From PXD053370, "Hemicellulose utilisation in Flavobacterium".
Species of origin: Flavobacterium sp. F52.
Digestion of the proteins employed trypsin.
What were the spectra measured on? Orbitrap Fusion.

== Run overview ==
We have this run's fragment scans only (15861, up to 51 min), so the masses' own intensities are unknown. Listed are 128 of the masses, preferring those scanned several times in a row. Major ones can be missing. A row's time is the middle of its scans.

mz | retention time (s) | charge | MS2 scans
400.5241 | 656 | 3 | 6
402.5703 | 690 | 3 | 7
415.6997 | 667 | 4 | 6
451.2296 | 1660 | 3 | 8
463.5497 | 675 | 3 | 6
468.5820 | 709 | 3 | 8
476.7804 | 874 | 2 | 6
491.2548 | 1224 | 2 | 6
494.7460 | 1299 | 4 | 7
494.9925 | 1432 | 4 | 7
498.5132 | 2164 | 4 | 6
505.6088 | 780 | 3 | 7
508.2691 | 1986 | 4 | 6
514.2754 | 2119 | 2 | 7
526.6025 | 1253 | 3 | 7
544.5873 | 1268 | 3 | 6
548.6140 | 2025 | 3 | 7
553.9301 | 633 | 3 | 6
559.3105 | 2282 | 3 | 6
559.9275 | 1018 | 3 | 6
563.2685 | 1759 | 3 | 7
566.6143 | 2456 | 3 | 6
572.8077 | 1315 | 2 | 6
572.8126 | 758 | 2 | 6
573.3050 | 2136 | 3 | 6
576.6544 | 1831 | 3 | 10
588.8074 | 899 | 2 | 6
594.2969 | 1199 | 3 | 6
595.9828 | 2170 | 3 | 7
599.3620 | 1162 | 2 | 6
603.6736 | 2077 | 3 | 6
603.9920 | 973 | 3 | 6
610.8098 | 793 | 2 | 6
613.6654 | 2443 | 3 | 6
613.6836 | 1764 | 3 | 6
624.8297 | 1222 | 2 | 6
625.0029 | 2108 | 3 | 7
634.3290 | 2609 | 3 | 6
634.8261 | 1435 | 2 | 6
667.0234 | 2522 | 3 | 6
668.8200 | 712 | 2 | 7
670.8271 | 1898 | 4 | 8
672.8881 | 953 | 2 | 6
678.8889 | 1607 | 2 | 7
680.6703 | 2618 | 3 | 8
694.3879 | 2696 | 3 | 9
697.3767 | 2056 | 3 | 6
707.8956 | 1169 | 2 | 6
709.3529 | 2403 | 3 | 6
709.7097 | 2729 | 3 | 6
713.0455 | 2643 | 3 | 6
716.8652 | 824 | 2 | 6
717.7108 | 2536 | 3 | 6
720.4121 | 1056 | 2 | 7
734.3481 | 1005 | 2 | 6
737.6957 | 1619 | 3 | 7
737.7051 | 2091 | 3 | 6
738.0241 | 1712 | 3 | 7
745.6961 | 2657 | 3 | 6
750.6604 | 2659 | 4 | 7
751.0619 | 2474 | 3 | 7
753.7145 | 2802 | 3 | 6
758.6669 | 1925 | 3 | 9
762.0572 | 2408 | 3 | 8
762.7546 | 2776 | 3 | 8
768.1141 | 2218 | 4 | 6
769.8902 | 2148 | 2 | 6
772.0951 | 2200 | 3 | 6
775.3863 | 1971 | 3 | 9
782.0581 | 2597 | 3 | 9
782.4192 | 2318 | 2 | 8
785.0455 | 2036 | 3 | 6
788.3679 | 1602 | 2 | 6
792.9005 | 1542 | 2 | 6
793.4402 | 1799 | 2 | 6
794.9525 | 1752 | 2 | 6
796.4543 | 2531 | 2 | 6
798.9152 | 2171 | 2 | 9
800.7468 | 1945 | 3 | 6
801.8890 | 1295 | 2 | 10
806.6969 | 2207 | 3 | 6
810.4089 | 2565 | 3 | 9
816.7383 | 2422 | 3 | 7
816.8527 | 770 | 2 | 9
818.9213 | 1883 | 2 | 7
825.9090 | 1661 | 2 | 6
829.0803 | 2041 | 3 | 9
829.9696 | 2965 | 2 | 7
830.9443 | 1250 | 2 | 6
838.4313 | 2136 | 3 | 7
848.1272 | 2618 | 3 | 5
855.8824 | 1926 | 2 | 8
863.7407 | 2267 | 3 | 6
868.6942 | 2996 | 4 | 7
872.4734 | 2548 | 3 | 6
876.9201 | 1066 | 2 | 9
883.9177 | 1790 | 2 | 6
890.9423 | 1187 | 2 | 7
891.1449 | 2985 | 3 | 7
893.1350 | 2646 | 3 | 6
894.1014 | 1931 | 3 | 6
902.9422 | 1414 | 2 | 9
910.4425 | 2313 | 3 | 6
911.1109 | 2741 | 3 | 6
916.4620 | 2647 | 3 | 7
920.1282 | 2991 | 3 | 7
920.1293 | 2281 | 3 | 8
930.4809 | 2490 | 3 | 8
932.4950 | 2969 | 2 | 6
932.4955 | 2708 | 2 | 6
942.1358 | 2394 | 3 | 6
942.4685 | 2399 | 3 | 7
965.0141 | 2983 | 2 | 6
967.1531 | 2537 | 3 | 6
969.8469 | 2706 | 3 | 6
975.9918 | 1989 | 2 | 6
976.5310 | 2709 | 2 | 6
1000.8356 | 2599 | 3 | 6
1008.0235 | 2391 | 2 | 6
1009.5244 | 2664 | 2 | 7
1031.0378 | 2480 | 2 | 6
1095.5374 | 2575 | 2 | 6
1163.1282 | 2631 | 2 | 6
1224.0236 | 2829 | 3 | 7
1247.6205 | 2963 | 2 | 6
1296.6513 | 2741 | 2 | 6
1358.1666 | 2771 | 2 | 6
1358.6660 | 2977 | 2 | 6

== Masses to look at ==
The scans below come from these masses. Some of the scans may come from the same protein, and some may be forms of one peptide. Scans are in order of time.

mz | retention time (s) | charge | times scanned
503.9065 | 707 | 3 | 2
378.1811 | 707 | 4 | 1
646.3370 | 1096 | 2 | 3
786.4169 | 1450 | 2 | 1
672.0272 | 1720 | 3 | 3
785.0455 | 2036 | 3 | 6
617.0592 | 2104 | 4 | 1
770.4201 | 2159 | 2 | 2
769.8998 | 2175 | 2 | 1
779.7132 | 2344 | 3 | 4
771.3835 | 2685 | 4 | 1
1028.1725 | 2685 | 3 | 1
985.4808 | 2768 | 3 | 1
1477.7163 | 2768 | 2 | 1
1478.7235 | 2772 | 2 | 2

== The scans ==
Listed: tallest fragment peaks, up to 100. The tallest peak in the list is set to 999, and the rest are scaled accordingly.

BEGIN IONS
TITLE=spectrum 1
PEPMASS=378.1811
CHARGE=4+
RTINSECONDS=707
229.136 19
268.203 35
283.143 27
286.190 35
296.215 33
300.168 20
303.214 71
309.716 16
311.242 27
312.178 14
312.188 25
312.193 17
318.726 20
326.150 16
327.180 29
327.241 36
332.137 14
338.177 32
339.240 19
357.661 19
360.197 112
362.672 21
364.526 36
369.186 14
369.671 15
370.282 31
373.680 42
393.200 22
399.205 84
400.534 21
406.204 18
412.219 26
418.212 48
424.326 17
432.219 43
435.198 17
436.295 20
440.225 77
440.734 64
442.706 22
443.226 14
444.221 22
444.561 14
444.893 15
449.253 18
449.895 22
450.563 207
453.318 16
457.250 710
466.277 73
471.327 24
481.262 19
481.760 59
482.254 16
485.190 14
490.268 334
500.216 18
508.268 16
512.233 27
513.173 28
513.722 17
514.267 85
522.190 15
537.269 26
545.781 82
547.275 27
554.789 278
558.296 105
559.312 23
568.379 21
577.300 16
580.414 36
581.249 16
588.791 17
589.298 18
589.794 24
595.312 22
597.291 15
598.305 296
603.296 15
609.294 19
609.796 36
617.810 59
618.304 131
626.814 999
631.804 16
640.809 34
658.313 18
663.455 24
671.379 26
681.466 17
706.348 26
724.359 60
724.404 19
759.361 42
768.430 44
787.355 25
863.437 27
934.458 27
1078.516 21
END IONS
Candidate: C(+57.02)PGSEVREEYKR (firm, 99%)
Identified fragments: 286.190: y2-NH3 | 303.214: y2 | 327.180: y7+++ | 338.177: y11++++ | 373.680: precursor-H2O++++ | 399.205: y9+++ | 418.212: y10+++ | 432.219: y6-NH3++ | 440.734: y6++ | 449.253: y3-NH3 | 450.563: y11+++ | 466.277: y3 | 481.262: y7-H2O++ | 481.760: y7-NH3++ | 490.268: y7++ | 513.173: b5-H2O | 513.722: b9-H2O++ | 545.781: y8-H2O++ | 554.789: y8++ | 577.300: y4-H2O | 589.298: y9-H2O++ | 589.794: y9-NH3++ | 595.312: y4 | 598.305: y9++ | 617.810: y10-H2O++ | 618.304: y10-NH3++ | 626.814: y10++ | 706.348: y5-H2O | 724.359: y5 | 863.437: y6-NH3

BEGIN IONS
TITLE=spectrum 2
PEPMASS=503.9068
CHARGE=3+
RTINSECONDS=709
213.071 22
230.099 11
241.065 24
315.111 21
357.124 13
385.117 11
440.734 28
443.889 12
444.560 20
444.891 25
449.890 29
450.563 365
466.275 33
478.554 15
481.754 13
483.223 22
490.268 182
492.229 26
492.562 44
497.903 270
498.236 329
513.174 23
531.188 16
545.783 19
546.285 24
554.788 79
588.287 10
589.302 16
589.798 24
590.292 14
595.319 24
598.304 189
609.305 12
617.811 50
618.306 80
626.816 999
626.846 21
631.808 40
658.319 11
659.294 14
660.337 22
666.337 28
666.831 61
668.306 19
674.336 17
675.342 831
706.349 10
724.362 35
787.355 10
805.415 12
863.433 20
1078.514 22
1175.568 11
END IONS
Same neutral mass as scan 1, at another charge and at about the same time. Shared peaks include that scan's y4, y5, y6++, y7++, y8++, y9++, y10++ and y11+++.
Candidate: C(+57.02)PGSEVREEYKR (firm, 99%)
Identified fragments: 315.111: b3 | 440.734: y6++ | 450.563: y11+++ | 466.275: y3 | 481.754: y7-NH3++ | 490.268: y7++ | 497.903: precursor-H2O+++ | 498.236: precursor-NH3+++ | 513.174: b5-H2O | 531.188: b5 | 545.783: y8-H2O++ | 546.285: y8-H2O++ 13C | 554.788: y8++ | 589.302: y9-H2O++ | 589.798: y9-NH3++ | 595.319: y4 | 598.304: y9++ | 617.811: y10-H2O++ | 618.306: y10-NH3++ | 626.816: y10++ | 659.294: b11-H2O++ | 666.337: y11-H2O++ | 666.831: y11-NH3++ | 668.306: b11++ | 675.342: y11++ | 706.349: y5-H2O | 724.362: y5 | 863.433: y6-NH3

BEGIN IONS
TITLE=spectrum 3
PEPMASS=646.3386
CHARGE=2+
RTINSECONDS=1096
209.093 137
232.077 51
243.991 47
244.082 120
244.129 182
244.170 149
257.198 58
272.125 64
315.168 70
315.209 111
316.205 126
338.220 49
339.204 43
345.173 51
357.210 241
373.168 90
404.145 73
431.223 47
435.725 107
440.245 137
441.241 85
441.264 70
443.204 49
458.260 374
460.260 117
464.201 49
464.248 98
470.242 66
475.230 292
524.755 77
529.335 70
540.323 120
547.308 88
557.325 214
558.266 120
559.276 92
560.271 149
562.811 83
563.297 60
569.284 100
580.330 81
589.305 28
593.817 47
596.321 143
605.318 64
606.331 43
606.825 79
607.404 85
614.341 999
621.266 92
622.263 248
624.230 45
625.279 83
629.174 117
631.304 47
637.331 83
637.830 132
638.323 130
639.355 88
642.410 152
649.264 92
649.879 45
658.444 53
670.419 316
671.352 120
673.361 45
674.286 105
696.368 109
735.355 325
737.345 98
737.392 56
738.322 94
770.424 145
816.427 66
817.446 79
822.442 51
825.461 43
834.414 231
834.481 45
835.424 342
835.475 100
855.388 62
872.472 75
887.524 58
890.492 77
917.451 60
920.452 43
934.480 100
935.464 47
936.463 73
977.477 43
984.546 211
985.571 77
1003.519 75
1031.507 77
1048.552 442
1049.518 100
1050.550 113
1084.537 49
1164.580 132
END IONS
Candidate: KDITVIM(+15.99)C(+57.02)APK (firm, 98%)
Identified fragments: 244.129: b2 | 244.170: y2 | 339.204: b3-H2O | 357.210: b3 | 440.245: b4-H2O | 441.241: b4-NH3 | 458.260: b4 | 475.230: y4 | 524.755: b9++ | 529.335: a5 | 557.325: b5 | 558.266: y5-CH4SO | 614.341: precursor-CH4SO++ | 622.263: y5 | 637.331: precursor-H2O++ | 637.830: precursor-NH3++ | 670.419: b6 | 671.352: y6-CH4SO | 735.355: y6 | 770.424: y7-CH4SO | 817.446: b7 | 834.414: y7 | 917.451: y8-H2O | 935.464: y8 | 977.477: b8 | 984.546: y9-CH4SO | 1031.507: b9-NH3 | 1048.552: y9

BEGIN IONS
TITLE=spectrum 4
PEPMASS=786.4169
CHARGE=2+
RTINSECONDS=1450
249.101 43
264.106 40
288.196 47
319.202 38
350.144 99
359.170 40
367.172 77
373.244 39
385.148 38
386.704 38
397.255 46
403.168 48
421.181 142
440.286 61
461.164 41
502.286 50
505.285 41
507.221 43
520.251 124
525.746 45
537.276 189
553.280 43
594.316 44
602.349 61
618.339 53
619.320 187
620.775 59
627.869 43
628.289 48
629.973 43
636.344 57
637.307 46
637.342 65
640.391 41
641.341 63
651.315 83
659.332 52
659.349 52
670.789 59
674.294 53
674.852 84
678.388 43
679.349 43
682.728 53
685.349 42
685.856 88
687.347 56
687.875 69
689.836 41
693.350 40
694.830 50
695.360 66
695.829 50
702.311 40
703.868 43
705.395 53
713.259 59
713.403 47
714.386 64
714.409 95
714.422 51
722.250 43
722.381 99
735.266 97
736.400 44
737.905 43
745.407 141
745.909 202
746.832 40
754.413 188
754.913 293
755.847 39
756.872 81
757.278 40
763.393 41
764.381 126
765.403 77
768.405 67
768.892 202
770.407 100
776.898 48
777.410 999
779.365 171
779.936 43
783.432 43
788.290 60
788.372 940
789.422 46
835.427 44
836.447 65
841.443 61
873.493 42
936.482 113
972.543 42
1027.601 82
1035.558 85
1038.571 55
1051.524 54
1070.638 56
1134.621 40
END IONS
Candidate: QHTAVVTAIM(+15.99)PLM(+15.99)K (firm, 99%)
Identified fragments: 249.101: b2-NH3 | 350.144: b3-NH3 | 367.172: b3 | 421.181: b4-NH3 | 440.286: y4-CH4SO | 520.251: b5-NH3 | 537.276: b5 | 618.339: b6-H2O | 619.320: b6-NH3 | 636.344: b6 | 651.315: y5 | 722.381: y13++ | 754.413: precursor-CH4SO++ | 754.913: precursor-CH4SO++ 13C | 777.410: precursor-H2O++ | 835.427: y7 | 936.482: y8 | 1035.558: y9 | 1051.524: b10-NH3 | 1134.621: y10

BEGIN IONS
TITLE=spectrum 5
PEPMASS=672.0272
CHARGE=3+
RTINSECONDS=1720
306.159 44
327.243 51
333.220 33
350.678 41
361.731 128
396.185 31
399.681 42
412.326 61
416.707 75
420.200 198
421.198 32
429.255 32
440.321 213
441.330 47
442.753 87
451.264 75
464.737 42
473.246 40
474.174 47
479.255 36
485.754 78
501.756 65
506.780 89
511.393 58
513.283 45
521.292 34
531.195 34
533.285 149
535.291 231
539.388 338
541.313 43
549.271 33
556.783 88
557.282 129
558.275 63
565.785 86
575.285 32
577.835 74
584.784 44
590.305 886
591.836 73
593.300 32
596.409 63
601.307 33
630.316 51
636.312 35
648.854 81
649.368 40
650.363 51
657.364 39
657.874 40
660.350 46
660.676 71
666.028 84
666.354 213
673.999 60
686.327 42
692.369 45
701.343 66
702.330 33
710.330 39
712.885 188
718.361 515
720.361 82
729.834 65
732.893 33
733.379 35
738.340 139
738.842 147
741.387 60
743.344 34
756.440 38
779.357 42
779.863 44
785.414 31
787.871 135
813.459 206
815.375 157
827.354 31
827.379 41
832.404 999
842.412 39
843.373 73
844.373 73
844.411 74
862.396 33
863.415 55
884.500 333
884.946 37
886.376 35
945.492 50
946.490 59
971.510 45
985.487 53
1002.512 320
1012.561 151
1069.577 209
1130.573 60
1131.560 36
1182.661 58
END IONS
Candidate: KVVIVGC(+57.02)GAQGLNQGLNMR (firm, 99%)
Identified fragments: 306.159: y2 | 327.243: b3 | 412.326: a4 | 416.707: y7++ | 420.200: y3 | 440.321: b4 | 442.753: b9++ | 464.737: y8-NH3++ | 473.246: y8++ | 501.756: y9++ | 506.780: b10++ | 511.393: a5 | 533.285: y4 | 535.291: b11++ | 539.388: b5 | 557.282: y10-NH3++ | 565.785: y10++ | 590.305: y5 | 591.836: b12++ | 596.409: b6 | 601.307: y11++ | 648.854: b13++ | 666.028: precursor-H2O+++ | 666.354: precursor-NH3+++ | 701.343: y6-NH3 | 712.885: b14++ | 718.361: y6 | 729.834: y14-NH3++ | 738.340: y14++ | 738.842: y14++ 13C | 741.387: b15++ | 756.440: b7 | 779.357: y15-NH3++ | 779.863: y15-NH3++ 13C | 787.871: y15++ | 813.459: b8 | 815.375: y7-NH3 | 832.404: y7 | 844.411: y16++ | 884.500: b9 | 945.492: y8 | 946.490: y8 13C | 985.487: y9-NH3 | 1002.512: y9 | 1012.561: b10 | 1069.577: b11 | 1130.573: y10 | 1182.661: b12

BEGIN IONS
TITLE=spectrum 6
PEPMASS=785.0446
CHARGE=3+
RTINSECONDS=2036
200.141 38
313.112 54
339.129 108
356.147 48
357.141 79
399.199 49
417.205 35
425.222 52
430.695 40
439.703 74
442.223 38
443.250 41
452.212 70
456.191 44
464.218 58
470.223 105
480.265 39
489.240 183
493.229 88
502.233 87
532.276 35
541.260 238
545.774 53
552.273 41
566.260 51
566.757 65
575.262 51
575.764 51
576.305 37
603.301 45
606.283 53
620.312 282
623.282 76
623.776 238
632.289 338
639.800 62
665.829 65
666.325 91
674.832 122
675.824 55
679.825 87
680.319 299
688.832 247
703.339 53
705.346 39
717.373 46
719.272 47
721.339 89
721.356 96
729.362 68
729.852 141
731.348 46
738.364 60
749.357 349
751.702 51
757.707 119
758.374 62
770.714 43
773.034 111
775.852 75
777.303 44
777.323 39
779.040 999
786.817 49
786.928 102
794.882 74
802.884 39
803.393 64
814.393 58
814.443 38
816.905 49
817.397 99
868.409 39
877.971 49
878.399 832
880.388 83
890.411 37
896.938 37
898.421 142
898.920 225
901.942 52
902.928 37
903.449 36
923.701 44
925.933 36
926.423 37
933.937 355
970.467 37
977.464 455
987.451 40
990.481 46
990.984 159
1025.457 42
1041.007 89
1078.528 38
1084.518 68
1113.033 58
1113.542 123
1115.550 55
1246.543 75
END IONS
Candidate: QGSTLAYSHGFNIVEEGM(+15.99)QIR (firm, 99%)
Identified fragments: 357.141: b4-NH3 | 430.695: y7-H2O++ | 439.703: y7++ | 464.218: b9-H2O++ | 470.223: b5-NH3 | 489.240: y8++ | 541.260: b6-NH3 | 545.774: y9++ | 566.260: b11-H2O++ | 566.757: b11-NH3++ | 575.262: b11++ | 575.764: b11++ 13C | 620.312: y5 | 623.282: b12-H2O++ | 623.776: b12-NH3++ | 632.289: b12++ | 679.825: b13-H2O++ | 680.319: b13-NH3++ | 688.832: b13++ | 703.339: b7-H2O | 721.356: b7 | 729.362: b14-H2O++ | 729.852: b14-NH3++ | 731.348: y6-H2O | 738.364: b14++ | 749.357: y6 | 779.040: precursor-H2O+++ | 802.884: b15++ | 803.393: b15++ 13C | 878.399: y7 | 898.421: y15++ | 898.920: y15++ 13C | 901.942: y16-CH4SO++ | 933.937: y16++ | 977.464: y8 | 990.481: y17++ | 1041.007: y18++ | 1084.518: y19++ | 1113.033: y20++ | 1113.542: y20++ 13C | 1246.543: b12-NH3

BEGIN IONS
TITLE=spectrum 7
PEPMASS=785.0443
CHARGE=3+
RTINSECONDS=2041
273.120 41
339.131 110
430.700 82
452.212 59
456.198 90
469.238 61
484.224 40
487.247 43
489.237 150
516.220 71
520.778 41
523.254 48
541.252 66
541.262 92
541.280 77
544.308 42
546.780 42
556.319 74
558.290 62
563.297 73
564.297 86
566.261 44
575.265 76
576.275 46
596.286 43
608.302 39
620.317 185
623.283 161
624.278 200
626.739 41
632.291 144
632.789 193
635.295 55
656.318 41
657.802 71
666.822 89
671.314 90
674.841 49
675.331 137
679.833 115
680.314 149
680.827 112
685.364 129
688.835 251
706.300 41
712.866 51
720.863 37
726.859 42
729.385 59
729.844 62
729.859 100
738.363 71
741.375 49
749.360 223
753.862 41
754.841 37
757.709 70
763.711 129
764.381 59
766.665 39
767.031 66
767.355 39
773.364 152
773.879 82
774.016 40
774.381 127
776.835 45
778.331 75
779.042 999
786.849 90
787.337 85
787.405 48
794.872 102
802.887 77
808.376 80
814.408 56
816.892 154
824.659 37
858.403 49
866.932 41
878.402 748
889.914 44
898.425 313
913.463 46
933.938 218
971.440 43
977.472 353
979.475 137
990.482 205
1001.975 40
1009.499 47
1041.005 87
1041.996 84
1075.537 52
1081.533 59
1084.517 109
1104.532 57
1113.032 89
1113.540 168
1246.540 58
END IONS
The same precursor as scan 6 and at about the same time. Shared peaks include that scan's y8, y8++, y15++, y16++, y17++, y18++, y19++ and y20++.
Candidate: QGSTLAYSHGFNIVEEGM(+15.99)QIR (firm, 99%)
Identified fragments: 273.120: b3 | 430.700: y7-H2O++ | 456.198: int HGFN | 469.238: b5-H2O | 487.247: b5 | 489.237: y8++ | 541.262: b6-NH3 | 556.319: y5-CH4SO | 558.290: b6 | 563.297: y4 | 566.261: b11-H2O++ | 575.265: b11++ | 620.317: y5 | 623.283: b12-H2O++ | 632.291: b12++ | 632.789: b12++ 13C | 679.833: b13-H2O++ | 680.314: b13-NH3++ | 685.364: y6-CH4SO | 688.835: b13++ | 729.859: b14-NH3++ | 738.363: b14++ | 741.375: y13-CH4SO++ | 749.360: y6 | 763.711: precursor-CH4SO+++ | 764.381: y13-H2O++ | 773.364: y13++ | 779.042: precursor-H2O+++ | 802.887: b15++ | 808.376: b8 | 814.408: y7-CH4SO | 816.892: y14++ | 858.403: b16-H2O++ | 878.402: y7 | 889.914: y15-NH3++ | 898.425: y15++ | 933.938: y16++ | 977.472: y8 | 990.482: y17++ | 1041.005: y18++ | 1084.517: y19++ | 1104.532: y20-NH3++ | 1113.032: y20++ | 1113.540: y20++ 13C | 1246.540: b12-NH3

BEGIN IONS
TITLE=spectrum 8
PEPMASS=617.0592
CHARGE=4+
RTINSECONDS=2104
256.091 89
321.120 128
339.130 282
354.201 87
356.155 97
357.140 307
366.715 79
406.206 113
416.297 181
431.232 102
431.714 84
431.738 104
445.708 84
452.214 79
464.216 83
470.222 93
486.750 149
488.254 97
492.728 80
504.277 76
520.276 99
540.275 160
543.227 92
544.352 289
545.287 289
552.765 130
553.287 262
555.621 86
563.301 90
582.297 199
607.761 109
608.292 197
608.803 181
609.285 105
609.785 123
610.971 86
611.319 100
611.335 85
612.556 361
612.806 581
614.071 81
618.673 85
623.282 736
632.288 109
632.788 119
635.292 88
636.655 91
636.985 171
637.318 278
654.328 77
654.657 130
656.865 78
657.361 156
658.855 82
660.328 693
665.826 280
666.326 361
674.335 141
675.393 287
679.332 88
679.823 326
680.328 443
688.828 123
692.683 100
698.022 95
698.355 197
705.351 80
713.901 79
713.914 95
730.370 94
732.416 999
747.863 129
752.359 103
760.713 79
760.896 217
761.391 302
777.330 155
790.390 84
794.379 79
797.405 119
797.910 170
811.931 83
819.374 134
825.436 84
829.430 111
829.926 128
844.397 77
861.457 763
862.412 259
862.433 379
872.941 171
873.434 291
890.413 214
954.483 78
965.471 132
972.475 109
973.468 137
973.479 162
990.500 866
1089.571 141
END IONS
Against scan 6, the neutral mass is about 112.10 Da heavier. Recurring here: scan 6's b12++ and b13++. Shifted by that mass, divided by the ion's charge: that scan's y5 to 732.416 (y6 here), y6 to 861.457 (y7 here), y7 to 990.500 (y8 here), y8 to 1089.571 (y9 here), y8++ to 545.287 (y9++ here).
Candidate: QGSTLAYSHGFNIVEEGMQIRK (firm, 99%)
Identified fragments: 256.091: b3-NH3 | 356.155: b4-H2O | 357.140: b4-NH3 | 366.715: y6++ | 416.297: y3 | 431.232: y7++ | 431.738: y7++ 13C | 464.216: b9-H2O++ | 470.222: b5-NH3 | 486.750: y8-H2O++ | 492.728: b10-H2O++ | 540.275: b6-H2O | 544.352: y4 | 545.287: y9++ | 553.287: y14+++ | 582.297: y15+++ | 612.556: precursor-H2O++++ | 612.806: precursor-NH3++++ | 623.282: b12-H2O++ | 632.288: b12++ | 632.788: b12++ 13C | 636.655: y16+++ | 636.985: y16+++ 13C | 637.318: y16+++ 13C2 | 658.855: y11++ | 660.328: y17+++ | 675.393: y5 | 679.823: b13-H2O++ | 680.328: b13-H2O++ 13C | 688.828: b13++ | 698.022: y18+++ | 698.355: y18+++ 13C | 732.416: y6 | 760.713: y20+++ | 760.896: y13++ | 794.379: b15-NH3++ | 829.430: y14++ | 829.926: y14++ 13C | 861.457: y7 | 872.941: y15++ | 973.479: y8-NH3 | 990.500: y8 | 1089.571: y9

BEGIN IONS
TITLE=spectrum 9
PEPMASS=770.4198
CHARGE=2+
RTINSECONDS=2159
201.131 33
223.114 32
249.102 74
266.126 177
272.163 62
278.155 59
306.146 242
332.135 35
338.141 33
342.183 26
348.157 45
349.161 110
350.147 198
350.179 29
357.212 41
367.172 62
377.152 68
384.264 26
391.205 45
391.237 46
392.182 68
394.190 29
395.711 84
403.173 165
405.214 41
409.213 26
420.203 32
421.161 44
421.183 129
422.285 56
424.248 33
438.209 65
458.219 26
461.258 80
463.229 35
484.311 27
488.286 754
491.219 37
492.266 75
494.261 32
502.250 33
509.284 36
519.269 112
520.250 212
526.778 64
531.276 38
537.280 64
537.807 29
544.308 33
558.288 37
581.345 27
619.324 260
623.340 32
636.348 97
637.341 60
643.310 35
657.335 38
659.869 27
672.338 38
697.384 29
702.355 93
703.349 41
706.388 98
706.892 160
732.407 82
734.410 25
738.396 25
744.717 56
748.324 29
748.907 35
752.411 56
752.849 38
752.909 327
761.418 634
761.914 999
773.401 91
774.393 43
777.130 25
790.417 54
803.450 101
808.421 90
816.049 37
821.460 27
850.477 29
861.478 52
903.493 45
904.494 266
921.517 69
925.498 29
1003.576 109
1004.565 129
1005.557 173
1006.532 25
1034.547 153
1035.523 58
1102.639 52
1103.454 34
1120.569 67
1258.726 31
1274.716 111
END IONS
Relative to scan 4, the neutral mass is about 31.99 Da lighter. Recurring here: scan 4's b3, b5 and b6. Shifted by that mass: scan 4's y5 to 619.324, y7 to 803.450, y8 to 904.494, y9 to 1003.576, y10 to 1102.639.
Candidate: QHTAVVTAIMPLMK (firm, 99%)
Identified fragments: 249.102: b2-NH3 | 266.126: b2 | 278.155: y2 | 342.183: int IMP | 349.161: b3-H2O | 350.147: b3-NH3 | 367.172: b3 | 391.237: y3 | 395.711: b8-H2O++ | 420.203: b4-H2O | 421.183: b4-NH3 | 438.209: b4 | 461.258: b9++ | 488.286: y4 | 509.284: a5 | 519.269: b5-H2O | 520.250: b5-NH3 | 526.778: b10++ | 537.280: b5 | 619.324: y5 | 623.340: b12-NH3++ | 636.348: b6 | 697.384: y13-H2O++ | 706.388: y13++ | 706.892: y13++ 13C | 732.407: y6 | 761.418: precursor-H2O++ | 761.914: precursor-NH3++ | 790.417: b8-H2O | 803.450: y7 | 808.421: b8 | 903.493: b9-H2O | 904.494: y8 | 921.517: b9 | 1003.576: y9 | 1034.547: b10-H2O | 1035.523: b10-NH3 | 1102.639: y10 | 1274.716: y12

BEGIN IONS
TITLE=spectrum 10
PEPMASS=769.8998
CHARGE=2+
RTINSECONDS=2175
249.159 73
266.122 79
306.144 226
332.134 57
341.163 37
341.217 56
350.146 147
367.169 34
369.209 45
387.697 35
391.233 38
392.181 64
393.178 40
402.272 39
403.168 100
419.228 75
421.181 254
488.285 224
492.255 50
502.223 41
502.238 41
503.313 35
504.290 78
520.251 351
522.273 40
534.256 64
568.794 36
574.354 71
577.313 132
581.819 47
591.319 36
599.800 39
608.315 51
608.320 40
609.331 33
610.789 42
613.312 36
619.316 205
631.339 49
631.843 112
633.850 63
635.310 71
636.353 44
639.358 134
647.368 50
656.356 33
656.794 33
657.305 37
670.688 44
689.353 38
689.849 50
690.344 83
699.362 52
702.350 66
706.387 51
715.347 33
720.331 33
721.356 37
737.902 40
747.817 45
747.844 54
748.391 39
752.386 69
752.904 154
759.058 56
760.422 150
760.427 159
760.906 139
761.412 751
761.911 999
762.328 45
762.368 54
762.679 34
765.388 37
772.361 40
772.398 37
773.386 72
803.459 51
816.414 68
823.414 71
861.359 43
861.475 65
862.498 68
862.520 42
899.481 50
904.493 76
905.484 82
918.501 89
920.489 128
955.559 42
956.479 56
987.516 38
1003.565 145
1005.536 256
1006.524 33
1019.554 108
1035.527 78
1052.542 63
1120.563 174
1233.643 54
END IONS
Candidate: (-17.03)-QHTAVVTAIM(+15.99)PLMK (fair, 75%) / (-17.03)-QHTAVVTAIMPLM(+15.99)K (speculative, 10%)
Identified fragments under the best match: 332.134: b3-H2O | 350.146: b3 | 387.697: b8-NH3++ | 391.233: y3 | 403.168: b4-H2O | 421.181: b4 | 488.285: y4 | 492.255: a5 | 502.238: b5-H2O | 520.251: b5 | 591.319: a6 | 619.316: b6 | 631.339: b12++ | 635.310: y5 | 702.350: b7-H2O | 737.902: precursor-CH4SO++ | 748.391: y6 | 760.906: precursor-H2O++ | 773.386: b8-H2O | 904.493: b9 | 920.489: y8 | 955.559: y9-CH4SO | 987.516: b10-CH4SO | 1019.554: y9
Likely co-fragmented peptide: AAYLDSGTWATAAIK, charge 2, m/z 769.89; its peaks: 306.144: b3 | 402.272: y4 | 419.228: b4 | 503.313: y5 | 534.256: b5 | 574.354: y6 | 760.427: y7 | 861.475: y8 | 918.501: y9 | 1005.536: y10 | 1120.563: y11 | 1233.643: y12

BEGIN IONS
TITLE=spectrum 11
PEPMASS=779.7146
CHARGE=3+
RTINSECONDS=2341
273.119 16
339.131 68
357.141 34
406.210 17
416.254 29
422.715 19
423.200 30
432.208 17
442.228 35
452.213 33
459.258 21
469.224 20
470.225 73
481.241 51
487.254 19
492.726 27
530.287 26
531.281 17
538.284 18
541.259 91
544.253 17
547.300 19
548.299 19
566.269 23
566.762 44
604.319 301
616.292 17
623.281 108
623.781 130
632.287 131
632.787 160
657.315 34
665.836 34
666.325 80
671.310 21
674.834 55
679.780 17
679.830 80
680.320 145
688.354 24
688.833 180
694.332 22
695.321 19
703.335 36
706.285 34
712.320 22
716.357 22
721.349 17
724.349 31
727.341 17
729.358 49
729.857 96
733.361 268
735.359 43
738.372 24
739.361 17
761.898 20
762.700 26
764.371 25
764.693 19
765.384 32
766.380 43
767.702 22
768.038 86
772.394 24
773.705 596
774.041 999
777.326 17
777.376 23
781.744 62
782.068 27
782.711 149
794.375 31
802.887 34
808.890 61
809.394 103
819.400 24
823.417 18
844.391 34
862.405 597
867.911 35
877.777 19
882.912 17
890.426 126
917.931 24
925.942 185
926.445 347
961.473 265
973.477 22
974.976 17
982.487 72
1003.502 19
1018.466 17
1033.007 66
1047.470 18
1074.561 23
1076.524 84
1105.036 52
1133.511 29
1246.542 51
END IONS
Compared with scan 7, this peptide measures about 15.99 Da lighter. Recurring here: scan 7's b3, b5, b12++, b13++, b14++ and b15++. Moved by the same mass: scan 7's y4 to 547.300, y5 to 604.319, y6 to 733.361, y7 to 862.405, y8 to 961.473.
Candidate: QGSTLAYSHGFNIVEEGMQIR (firm, 99%)
Identified fragments: 273.119: b3 | 357.141: b4-NH3 | 416.254: y3 | 459.258: a5 | 470.225: b5-NH3 | 481.241: y8++ | 487.254: b5 | 492.726: b10-H2O++ | 541.259: b6-NH3 | 547.300: y4 | 566.269: b11-H2O++ | 566.762: b11-NH3++ | 604.319: y5 | 623.281: b12-H2O++ | 623.781: b12-NH3++ | 632.287: b12++ | 632.787: b12++ 13C | 679.830: b13-H2O++ | 680.320: b13-NH3++ | 688.833: b13++ | 703.335: b7-H2O | 721.349: b7 | 729.358: b14-H2O++ | 729.857: b14-NH3++ | 733.361: y6 | 738.372: b14++ | 765.384: y13++ | 773.705: precursor-H2O+++ | 774.041: precursor-NH3+++ | 794.375: b15-NH3++ | 802.887: b15++ | 808.890: y14++ | 809.394: y14++ 13C | 844.391: y7-H2O | 862.405: y7 | 890.426: y15++ | 925.942: y16++ | 926.445: y16++ 13C | 961.473: y8 | 973.477: y17-H2O++ | 982.487: y17++ | 1033.007: y18++ | 1074.561: y9 | 1076.524: y19++ | 1105.036: y20++ | 1246.542: b12-NH3

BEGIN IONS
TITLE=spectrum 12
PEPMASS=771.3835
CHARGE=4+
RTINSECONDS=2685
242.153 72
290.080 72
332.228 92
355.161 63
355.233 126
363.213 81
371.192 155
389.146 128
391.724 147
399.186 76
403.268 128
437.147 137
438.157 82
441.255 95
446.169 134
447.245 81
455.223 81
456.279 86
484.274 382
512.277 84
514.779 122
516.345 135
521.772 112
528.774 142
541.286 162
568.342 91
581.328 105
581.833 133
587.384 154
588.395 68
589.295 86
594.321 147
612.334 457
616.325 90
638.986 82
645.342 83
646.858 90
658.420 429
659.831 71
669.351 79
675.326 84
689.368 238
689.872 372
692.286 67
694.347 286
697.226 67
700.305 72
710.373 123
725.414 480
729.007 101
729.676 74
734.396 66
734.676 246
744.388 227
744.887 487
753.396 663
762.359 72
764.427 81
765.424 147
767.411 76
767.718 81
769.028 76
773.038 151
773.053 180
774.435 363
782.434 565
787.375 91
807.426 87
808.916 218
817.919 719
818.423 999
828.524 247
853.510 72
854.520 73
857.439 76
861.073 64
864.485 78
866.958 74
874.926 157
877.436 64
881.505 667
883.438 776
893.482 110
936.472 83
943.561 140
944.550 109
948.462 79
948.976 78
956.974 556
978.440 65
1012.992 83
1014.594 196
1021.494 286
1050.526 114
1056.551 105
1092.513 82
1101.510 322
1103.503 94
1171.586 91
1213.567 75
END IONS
Candidate: LQLEQLGVC(+57.02)EFMEQSEFADGIAALAGKK (firm, 99%)
Identified fragments: 290.080: int C(+57.02)E | 332.228: y3 | 355.233: b3 | 371.192: int QLE | 389.146: int VC(+57.02)E | 403.268: y4 | 437.147: int C(+57.02)EF | 446.169: int GVC(+57.02)E | 456.279: a4 | 484.274: b4 | 516.345: y5 | 581.328: y12++ | 581.833: y12++ 13C | 587.384: y6 | 589.295: y17+++ | 594.321: b5-H2O | 612.334: b5 | 658.420: y7 | 689.368: y14++ | 689.872: y14++ 13C | 725.414: b6 | 734.676: y20+++ | 744.388: y15-H2O++ | 744.887: y15-NH3++ | 753.396: y15++ | 764.427: b7-H2O | 782.434: b7 | 808.916: y16-H2O++ | 817.919: y16++ | 818.423: y16++ 13C | 828.524: y9 | 853.510: a8 | 854.520: a8 13C | 864.485: b8-NH3 | 874.926: y17-NH3++ | 881.505: b8 | 883.438: y17++ | 943.561: y10 | 948.462: y18-NH3++ | 956.974: y18++ | 1012.992: y19-NH3++ | 1014.594: y11 | 1021.494: y19++ | 1092.513: y20-H2O++ | 1101.510: y20++

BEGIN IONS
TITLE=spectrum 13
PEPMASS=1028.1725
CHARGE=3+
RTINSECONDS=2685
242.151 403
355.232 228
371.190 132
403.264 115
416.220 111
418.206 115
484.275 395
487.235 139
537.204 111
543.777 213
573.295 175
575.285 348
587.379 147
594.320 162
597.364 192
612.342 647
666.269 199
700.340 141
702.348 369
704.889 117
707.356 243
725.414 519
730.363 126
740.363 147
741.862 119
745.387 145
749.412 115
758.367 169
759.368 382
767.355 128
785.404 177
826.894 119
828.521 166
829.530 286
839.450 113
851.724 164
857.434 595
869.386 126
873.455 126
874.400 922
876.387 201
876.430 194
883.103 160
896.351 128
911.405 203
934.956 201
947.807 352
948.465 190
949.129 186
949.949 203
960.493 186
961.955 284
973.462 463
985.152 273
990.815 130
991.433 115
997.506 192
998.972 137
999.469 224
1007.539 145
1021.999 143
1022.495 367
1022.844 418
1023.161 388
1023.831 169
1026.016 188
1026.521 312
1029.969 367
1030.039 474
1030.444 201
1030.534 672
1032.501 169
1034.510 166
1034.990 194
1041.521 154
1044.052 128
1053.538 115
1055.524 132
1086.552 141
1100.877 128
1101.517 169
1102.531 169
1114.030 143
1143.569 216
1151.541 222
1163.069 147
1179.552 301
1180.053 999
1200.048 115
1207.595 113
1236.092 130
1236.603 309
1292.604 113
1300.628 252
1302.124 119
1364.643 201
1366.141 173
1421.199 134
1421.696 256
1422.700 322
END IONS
Same neutral mass as scan 12, at another charge and at about the same time. Shared peaks include that scan's b3, b4, b5, b6, y4, y6, y9 and y20++.
Candidate: LQLEQLGVC(+57.02)EFMEQSEFADGIAALAGKK (good, 90%)
Identified fragments: 242.151: b2 | 355.232: b3 | 371.190: int QLE | 403.264: y4 | 484.275: b4 | 587.379: y6 | 594.320: b5-H2O | 612.342: b5 | 725.414: b6 | 828.521: y9 | 948.465: y18-NH3++ | 1022.495: precursor-NH3+++ | 1041.521: b9 | 1101.517: y20++ | 1179.552: y22++ | 1236.092: y23++ | 1236.603: y23++ 13C | 1300.628: b11-NH3 | 1364.643: y25++ | 1421.199: y26++ | 1421.696: y26++ 13C

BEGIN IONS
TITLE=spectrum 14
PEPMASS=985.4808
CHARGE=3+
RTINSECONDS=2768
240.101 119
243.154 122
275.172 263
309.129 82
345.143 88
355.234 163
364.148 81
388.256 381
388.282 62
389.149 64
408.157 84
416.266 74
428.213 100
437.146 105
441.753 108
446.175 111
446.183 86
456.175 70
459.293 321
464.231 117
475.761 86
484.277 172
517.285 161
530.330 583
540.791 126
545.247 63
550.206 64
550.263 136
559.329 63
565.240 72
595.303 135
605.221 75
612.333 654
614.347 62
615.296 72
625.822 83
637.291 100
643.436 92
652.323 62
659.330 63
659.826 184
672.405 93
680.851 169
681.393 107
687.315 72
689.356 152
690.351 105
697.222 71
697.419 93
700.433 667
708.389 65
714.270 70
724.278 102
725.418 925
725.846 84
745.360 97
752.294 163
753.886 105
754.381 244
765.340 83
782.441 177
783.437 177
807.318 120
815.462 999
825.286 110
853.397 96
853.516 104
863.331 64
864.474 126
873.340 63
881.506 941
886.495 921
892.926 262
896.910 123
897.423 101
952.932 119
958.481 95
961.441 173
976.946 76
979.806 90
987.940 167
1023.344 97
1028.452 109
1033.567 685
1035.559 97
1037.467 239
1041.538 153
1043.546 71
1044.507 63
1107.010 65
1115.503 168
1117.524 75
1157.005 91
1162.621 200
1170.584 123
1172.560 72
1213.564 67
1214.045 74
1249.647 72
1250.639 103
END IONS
Relative to scan 13, the neutral mass is about 128.08 Da lighter. Shared peaks include that scan's b3, b4, b5, b6 and b9. Moved by the same mass, divided by the ion's charge: scan 13's y6 to 459.293 (y5 here), y9 to 700.433 (y8 here), y20++ to 1037.467 (y19++ here), y22++ to 1115.503 (y21++ here).
Candidate: LQLEQLGVC(+57.02)EFMEQSEFADGIAALAGK (firm, 99%)
Identified fragments: 275.172: y3 | 355.234: b3 | 364.148: int SEF | 388.256: y4 | 389.149: int VC(+57.02)E | 408.157: int EFM | 428.213: int EQLG | 437.146: int C(+57.02)EF | 459.293: y5 | 484.277: b4 | 517.285: y11++ | 530.330: y6 | 595.303: b5-NH3 | 612.333: b5 | 689.356: y14++ | 697.419: a6 | 700.433: y8 | 708.389: b6-NH3 | 725.418: b6 | 745.360: y15-NH3++ | 753.886: y15++ | 782.441: b7 | 783.437: b7 13C | 815.462: y9 | 853.516: a8 | 864.474: b8-NH3 | 881.506: b8 | 886.495: y10 | 892.926: y17++ | 979.806: precursor-NH3+++ | 1028.452: y19-H2O++ | 1033.567: y11 | 1037.467: y19++ | 1041.538: b9 | 1107.010: y21-NH3++ | 1115.503: y21++ | 1162.621: y12 | 1170.584: b10 | 1249.647: y13 | 1250.639: y13 13C

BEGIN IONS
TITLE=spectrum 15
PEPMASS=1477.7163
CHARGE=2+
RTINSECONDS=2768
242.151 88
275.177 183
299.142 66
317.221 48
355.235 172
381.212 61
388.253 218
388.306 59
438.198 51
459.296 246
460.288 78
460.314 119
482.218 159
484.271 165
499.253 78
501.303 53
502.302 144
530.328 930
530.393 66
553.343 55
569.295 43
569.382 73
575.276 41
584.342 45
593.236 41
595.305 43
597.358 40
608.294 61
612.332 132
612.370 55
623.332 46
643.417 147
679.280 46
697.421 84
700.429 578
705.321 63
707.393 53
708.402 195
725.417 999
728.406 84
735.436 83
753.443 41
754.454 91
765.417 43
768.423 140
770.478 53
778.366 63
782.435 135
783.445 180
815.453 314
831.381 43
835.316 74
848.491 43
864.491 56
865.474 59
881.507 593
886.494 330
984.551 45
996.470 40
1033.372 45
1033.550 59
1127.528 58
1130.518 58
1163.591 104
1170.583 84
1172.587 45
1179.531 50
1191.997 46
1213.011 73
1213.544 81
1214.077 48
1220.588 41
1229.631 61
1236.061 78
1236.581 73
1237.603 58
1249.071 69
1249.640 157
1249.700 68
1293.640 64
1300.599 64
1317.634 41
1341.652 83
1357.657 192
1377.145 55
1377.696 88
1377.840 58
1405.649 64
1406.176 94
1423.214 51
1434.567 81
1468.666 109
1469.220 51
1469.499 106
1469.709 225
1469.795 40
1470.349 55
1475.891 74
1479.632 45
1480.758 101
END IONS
The same neutral mass as scan 14, at another charge and at about the same time. The peaks in common include scan 14's y4, y5, y6, y8, y9, y10, y11 and y13.
Candidate: LQLEQLGVC(+57.02)EFMEQSEFADGIAALAGK (firm, 99%)
Identified fragments: 242.151: b2 | 355.235: b3 | 388.253: y4 | 459.296: y5 | 484.271: b4 | 530.328: y6 | 584.342: a5 | 595.305: b5-NH3 | 612.332: b5 | 643.417: y7 | 697.421: a6 | 700.429: y8 | 708.402: b6-NH3 | 725.417: b6 | 765.417: b7-NH3 | 782.435: b7 | 815.453: y9 | 864.491: b8-NH3 | 881.507: b8 | 886.494: y10 | 1033.550: y11 | 1170.583: b10 | 1236.061: y23++ | 1249.640: y13 | 1300.599: y24++ | 1317.634: b11 | 1377.696: y14 | 1469.220: precursor-NH3++

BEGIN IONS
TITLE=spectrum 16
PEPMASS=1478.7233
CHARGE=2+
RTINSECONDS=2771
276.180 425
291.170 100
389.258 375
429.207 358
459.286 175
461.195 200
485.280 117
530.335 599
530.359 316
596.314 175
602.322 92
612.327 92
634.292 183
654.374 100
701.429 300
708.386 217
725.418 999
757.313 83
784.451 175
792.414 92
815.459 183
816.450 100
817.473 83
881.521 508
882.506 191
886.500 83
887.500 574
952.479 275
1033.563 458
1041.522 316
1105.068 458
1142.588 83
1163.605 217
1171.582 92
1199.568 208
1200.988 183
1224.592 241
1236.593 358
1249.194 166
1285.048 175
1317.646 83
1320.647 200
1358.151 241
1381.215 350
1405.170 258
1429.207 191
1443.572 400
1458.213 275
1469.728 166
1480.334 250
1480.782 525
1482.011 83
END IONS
Candidate: LQLEQLGVC(+57.02)EFMEQSEFADGIAALAGK picked at isotope +2 (good, 90%)
Identified fragments: 459.286: y5 | 530.335: y6 | 612.327: b5 | 708.386: b6-NH3 | 725.418: b6 | 815.459: y9 | 881.521: b8 | 886.500: y10 | 887.500: y10 13C | 1033.563: y11 | 1041.522: b9 | 1317.646: b11

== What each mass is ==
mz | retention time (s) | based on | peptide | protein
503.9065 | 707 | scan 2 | C(+57.02)PGSEVREEYKR | ilvC
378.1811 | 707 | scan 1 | C(+57.02)PGSEVREEYKR | ilvC
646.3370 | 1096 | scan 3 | KDITVIM(+15.99)C(+57.02)APK | ilvC
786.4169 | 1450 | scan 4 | QHTAVVTAIM(+15.99)PLM(+15.99)K | ilvC
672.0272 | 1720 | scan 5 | KVVIVGC(+57.02)GAQGLNQGLNMR | ilvC
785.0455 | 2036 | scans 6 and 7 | QGSTLAYSHGFNIVEEGM(+15.99)QIR | ilvC
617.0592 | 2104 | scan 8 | QGSTLAYSHGFNIVEEGMQIRK | ilvC
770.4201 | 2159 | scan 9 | QHTAVVTAIMPLMK | ilvC
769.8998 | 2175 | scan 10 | (-17.03)-QHTAVVTAIM(+15.99)PLMK (site uncertain) | ilvC
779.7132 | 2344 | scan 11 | QGSTLAYSHGFNIVEEGMQIR | ilvC
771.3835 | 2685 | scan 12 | LQLEQLGVC(+57.02)EFMEQSEFADGIAALAGKK | ilvC
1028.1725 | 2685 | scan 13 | LQLEQLGVC(+57.02)EFMEQSEFADGIAALAGKK | ilvC
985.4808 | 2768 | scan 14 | LQLEQLGVC(+57.02)EFMEQSEFADGIAALAGK | ilvC
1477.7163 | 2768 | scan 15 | LQLEQLGVC(+57.02)EFMEQSEFADGIAALAGK | ilvC
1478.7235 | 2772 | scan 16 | LQLEQLGVC(+57.02)EFMEQSEFADGIAALAGK picked at isotope +2 | ilvC

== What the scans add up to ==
- Scans 1, 2, 3, 4, 5, 6, 7, 8, 9, 10, 11, 12, 13, 14, 15 and 16: 8 peptides of Ketol-acid reductoisomerase (NADP(+)) (ilvC, A0AAC9D509, Flavobacterium anhuiense). These scans cover residues 12-57 and 110-167 of its 489 residues.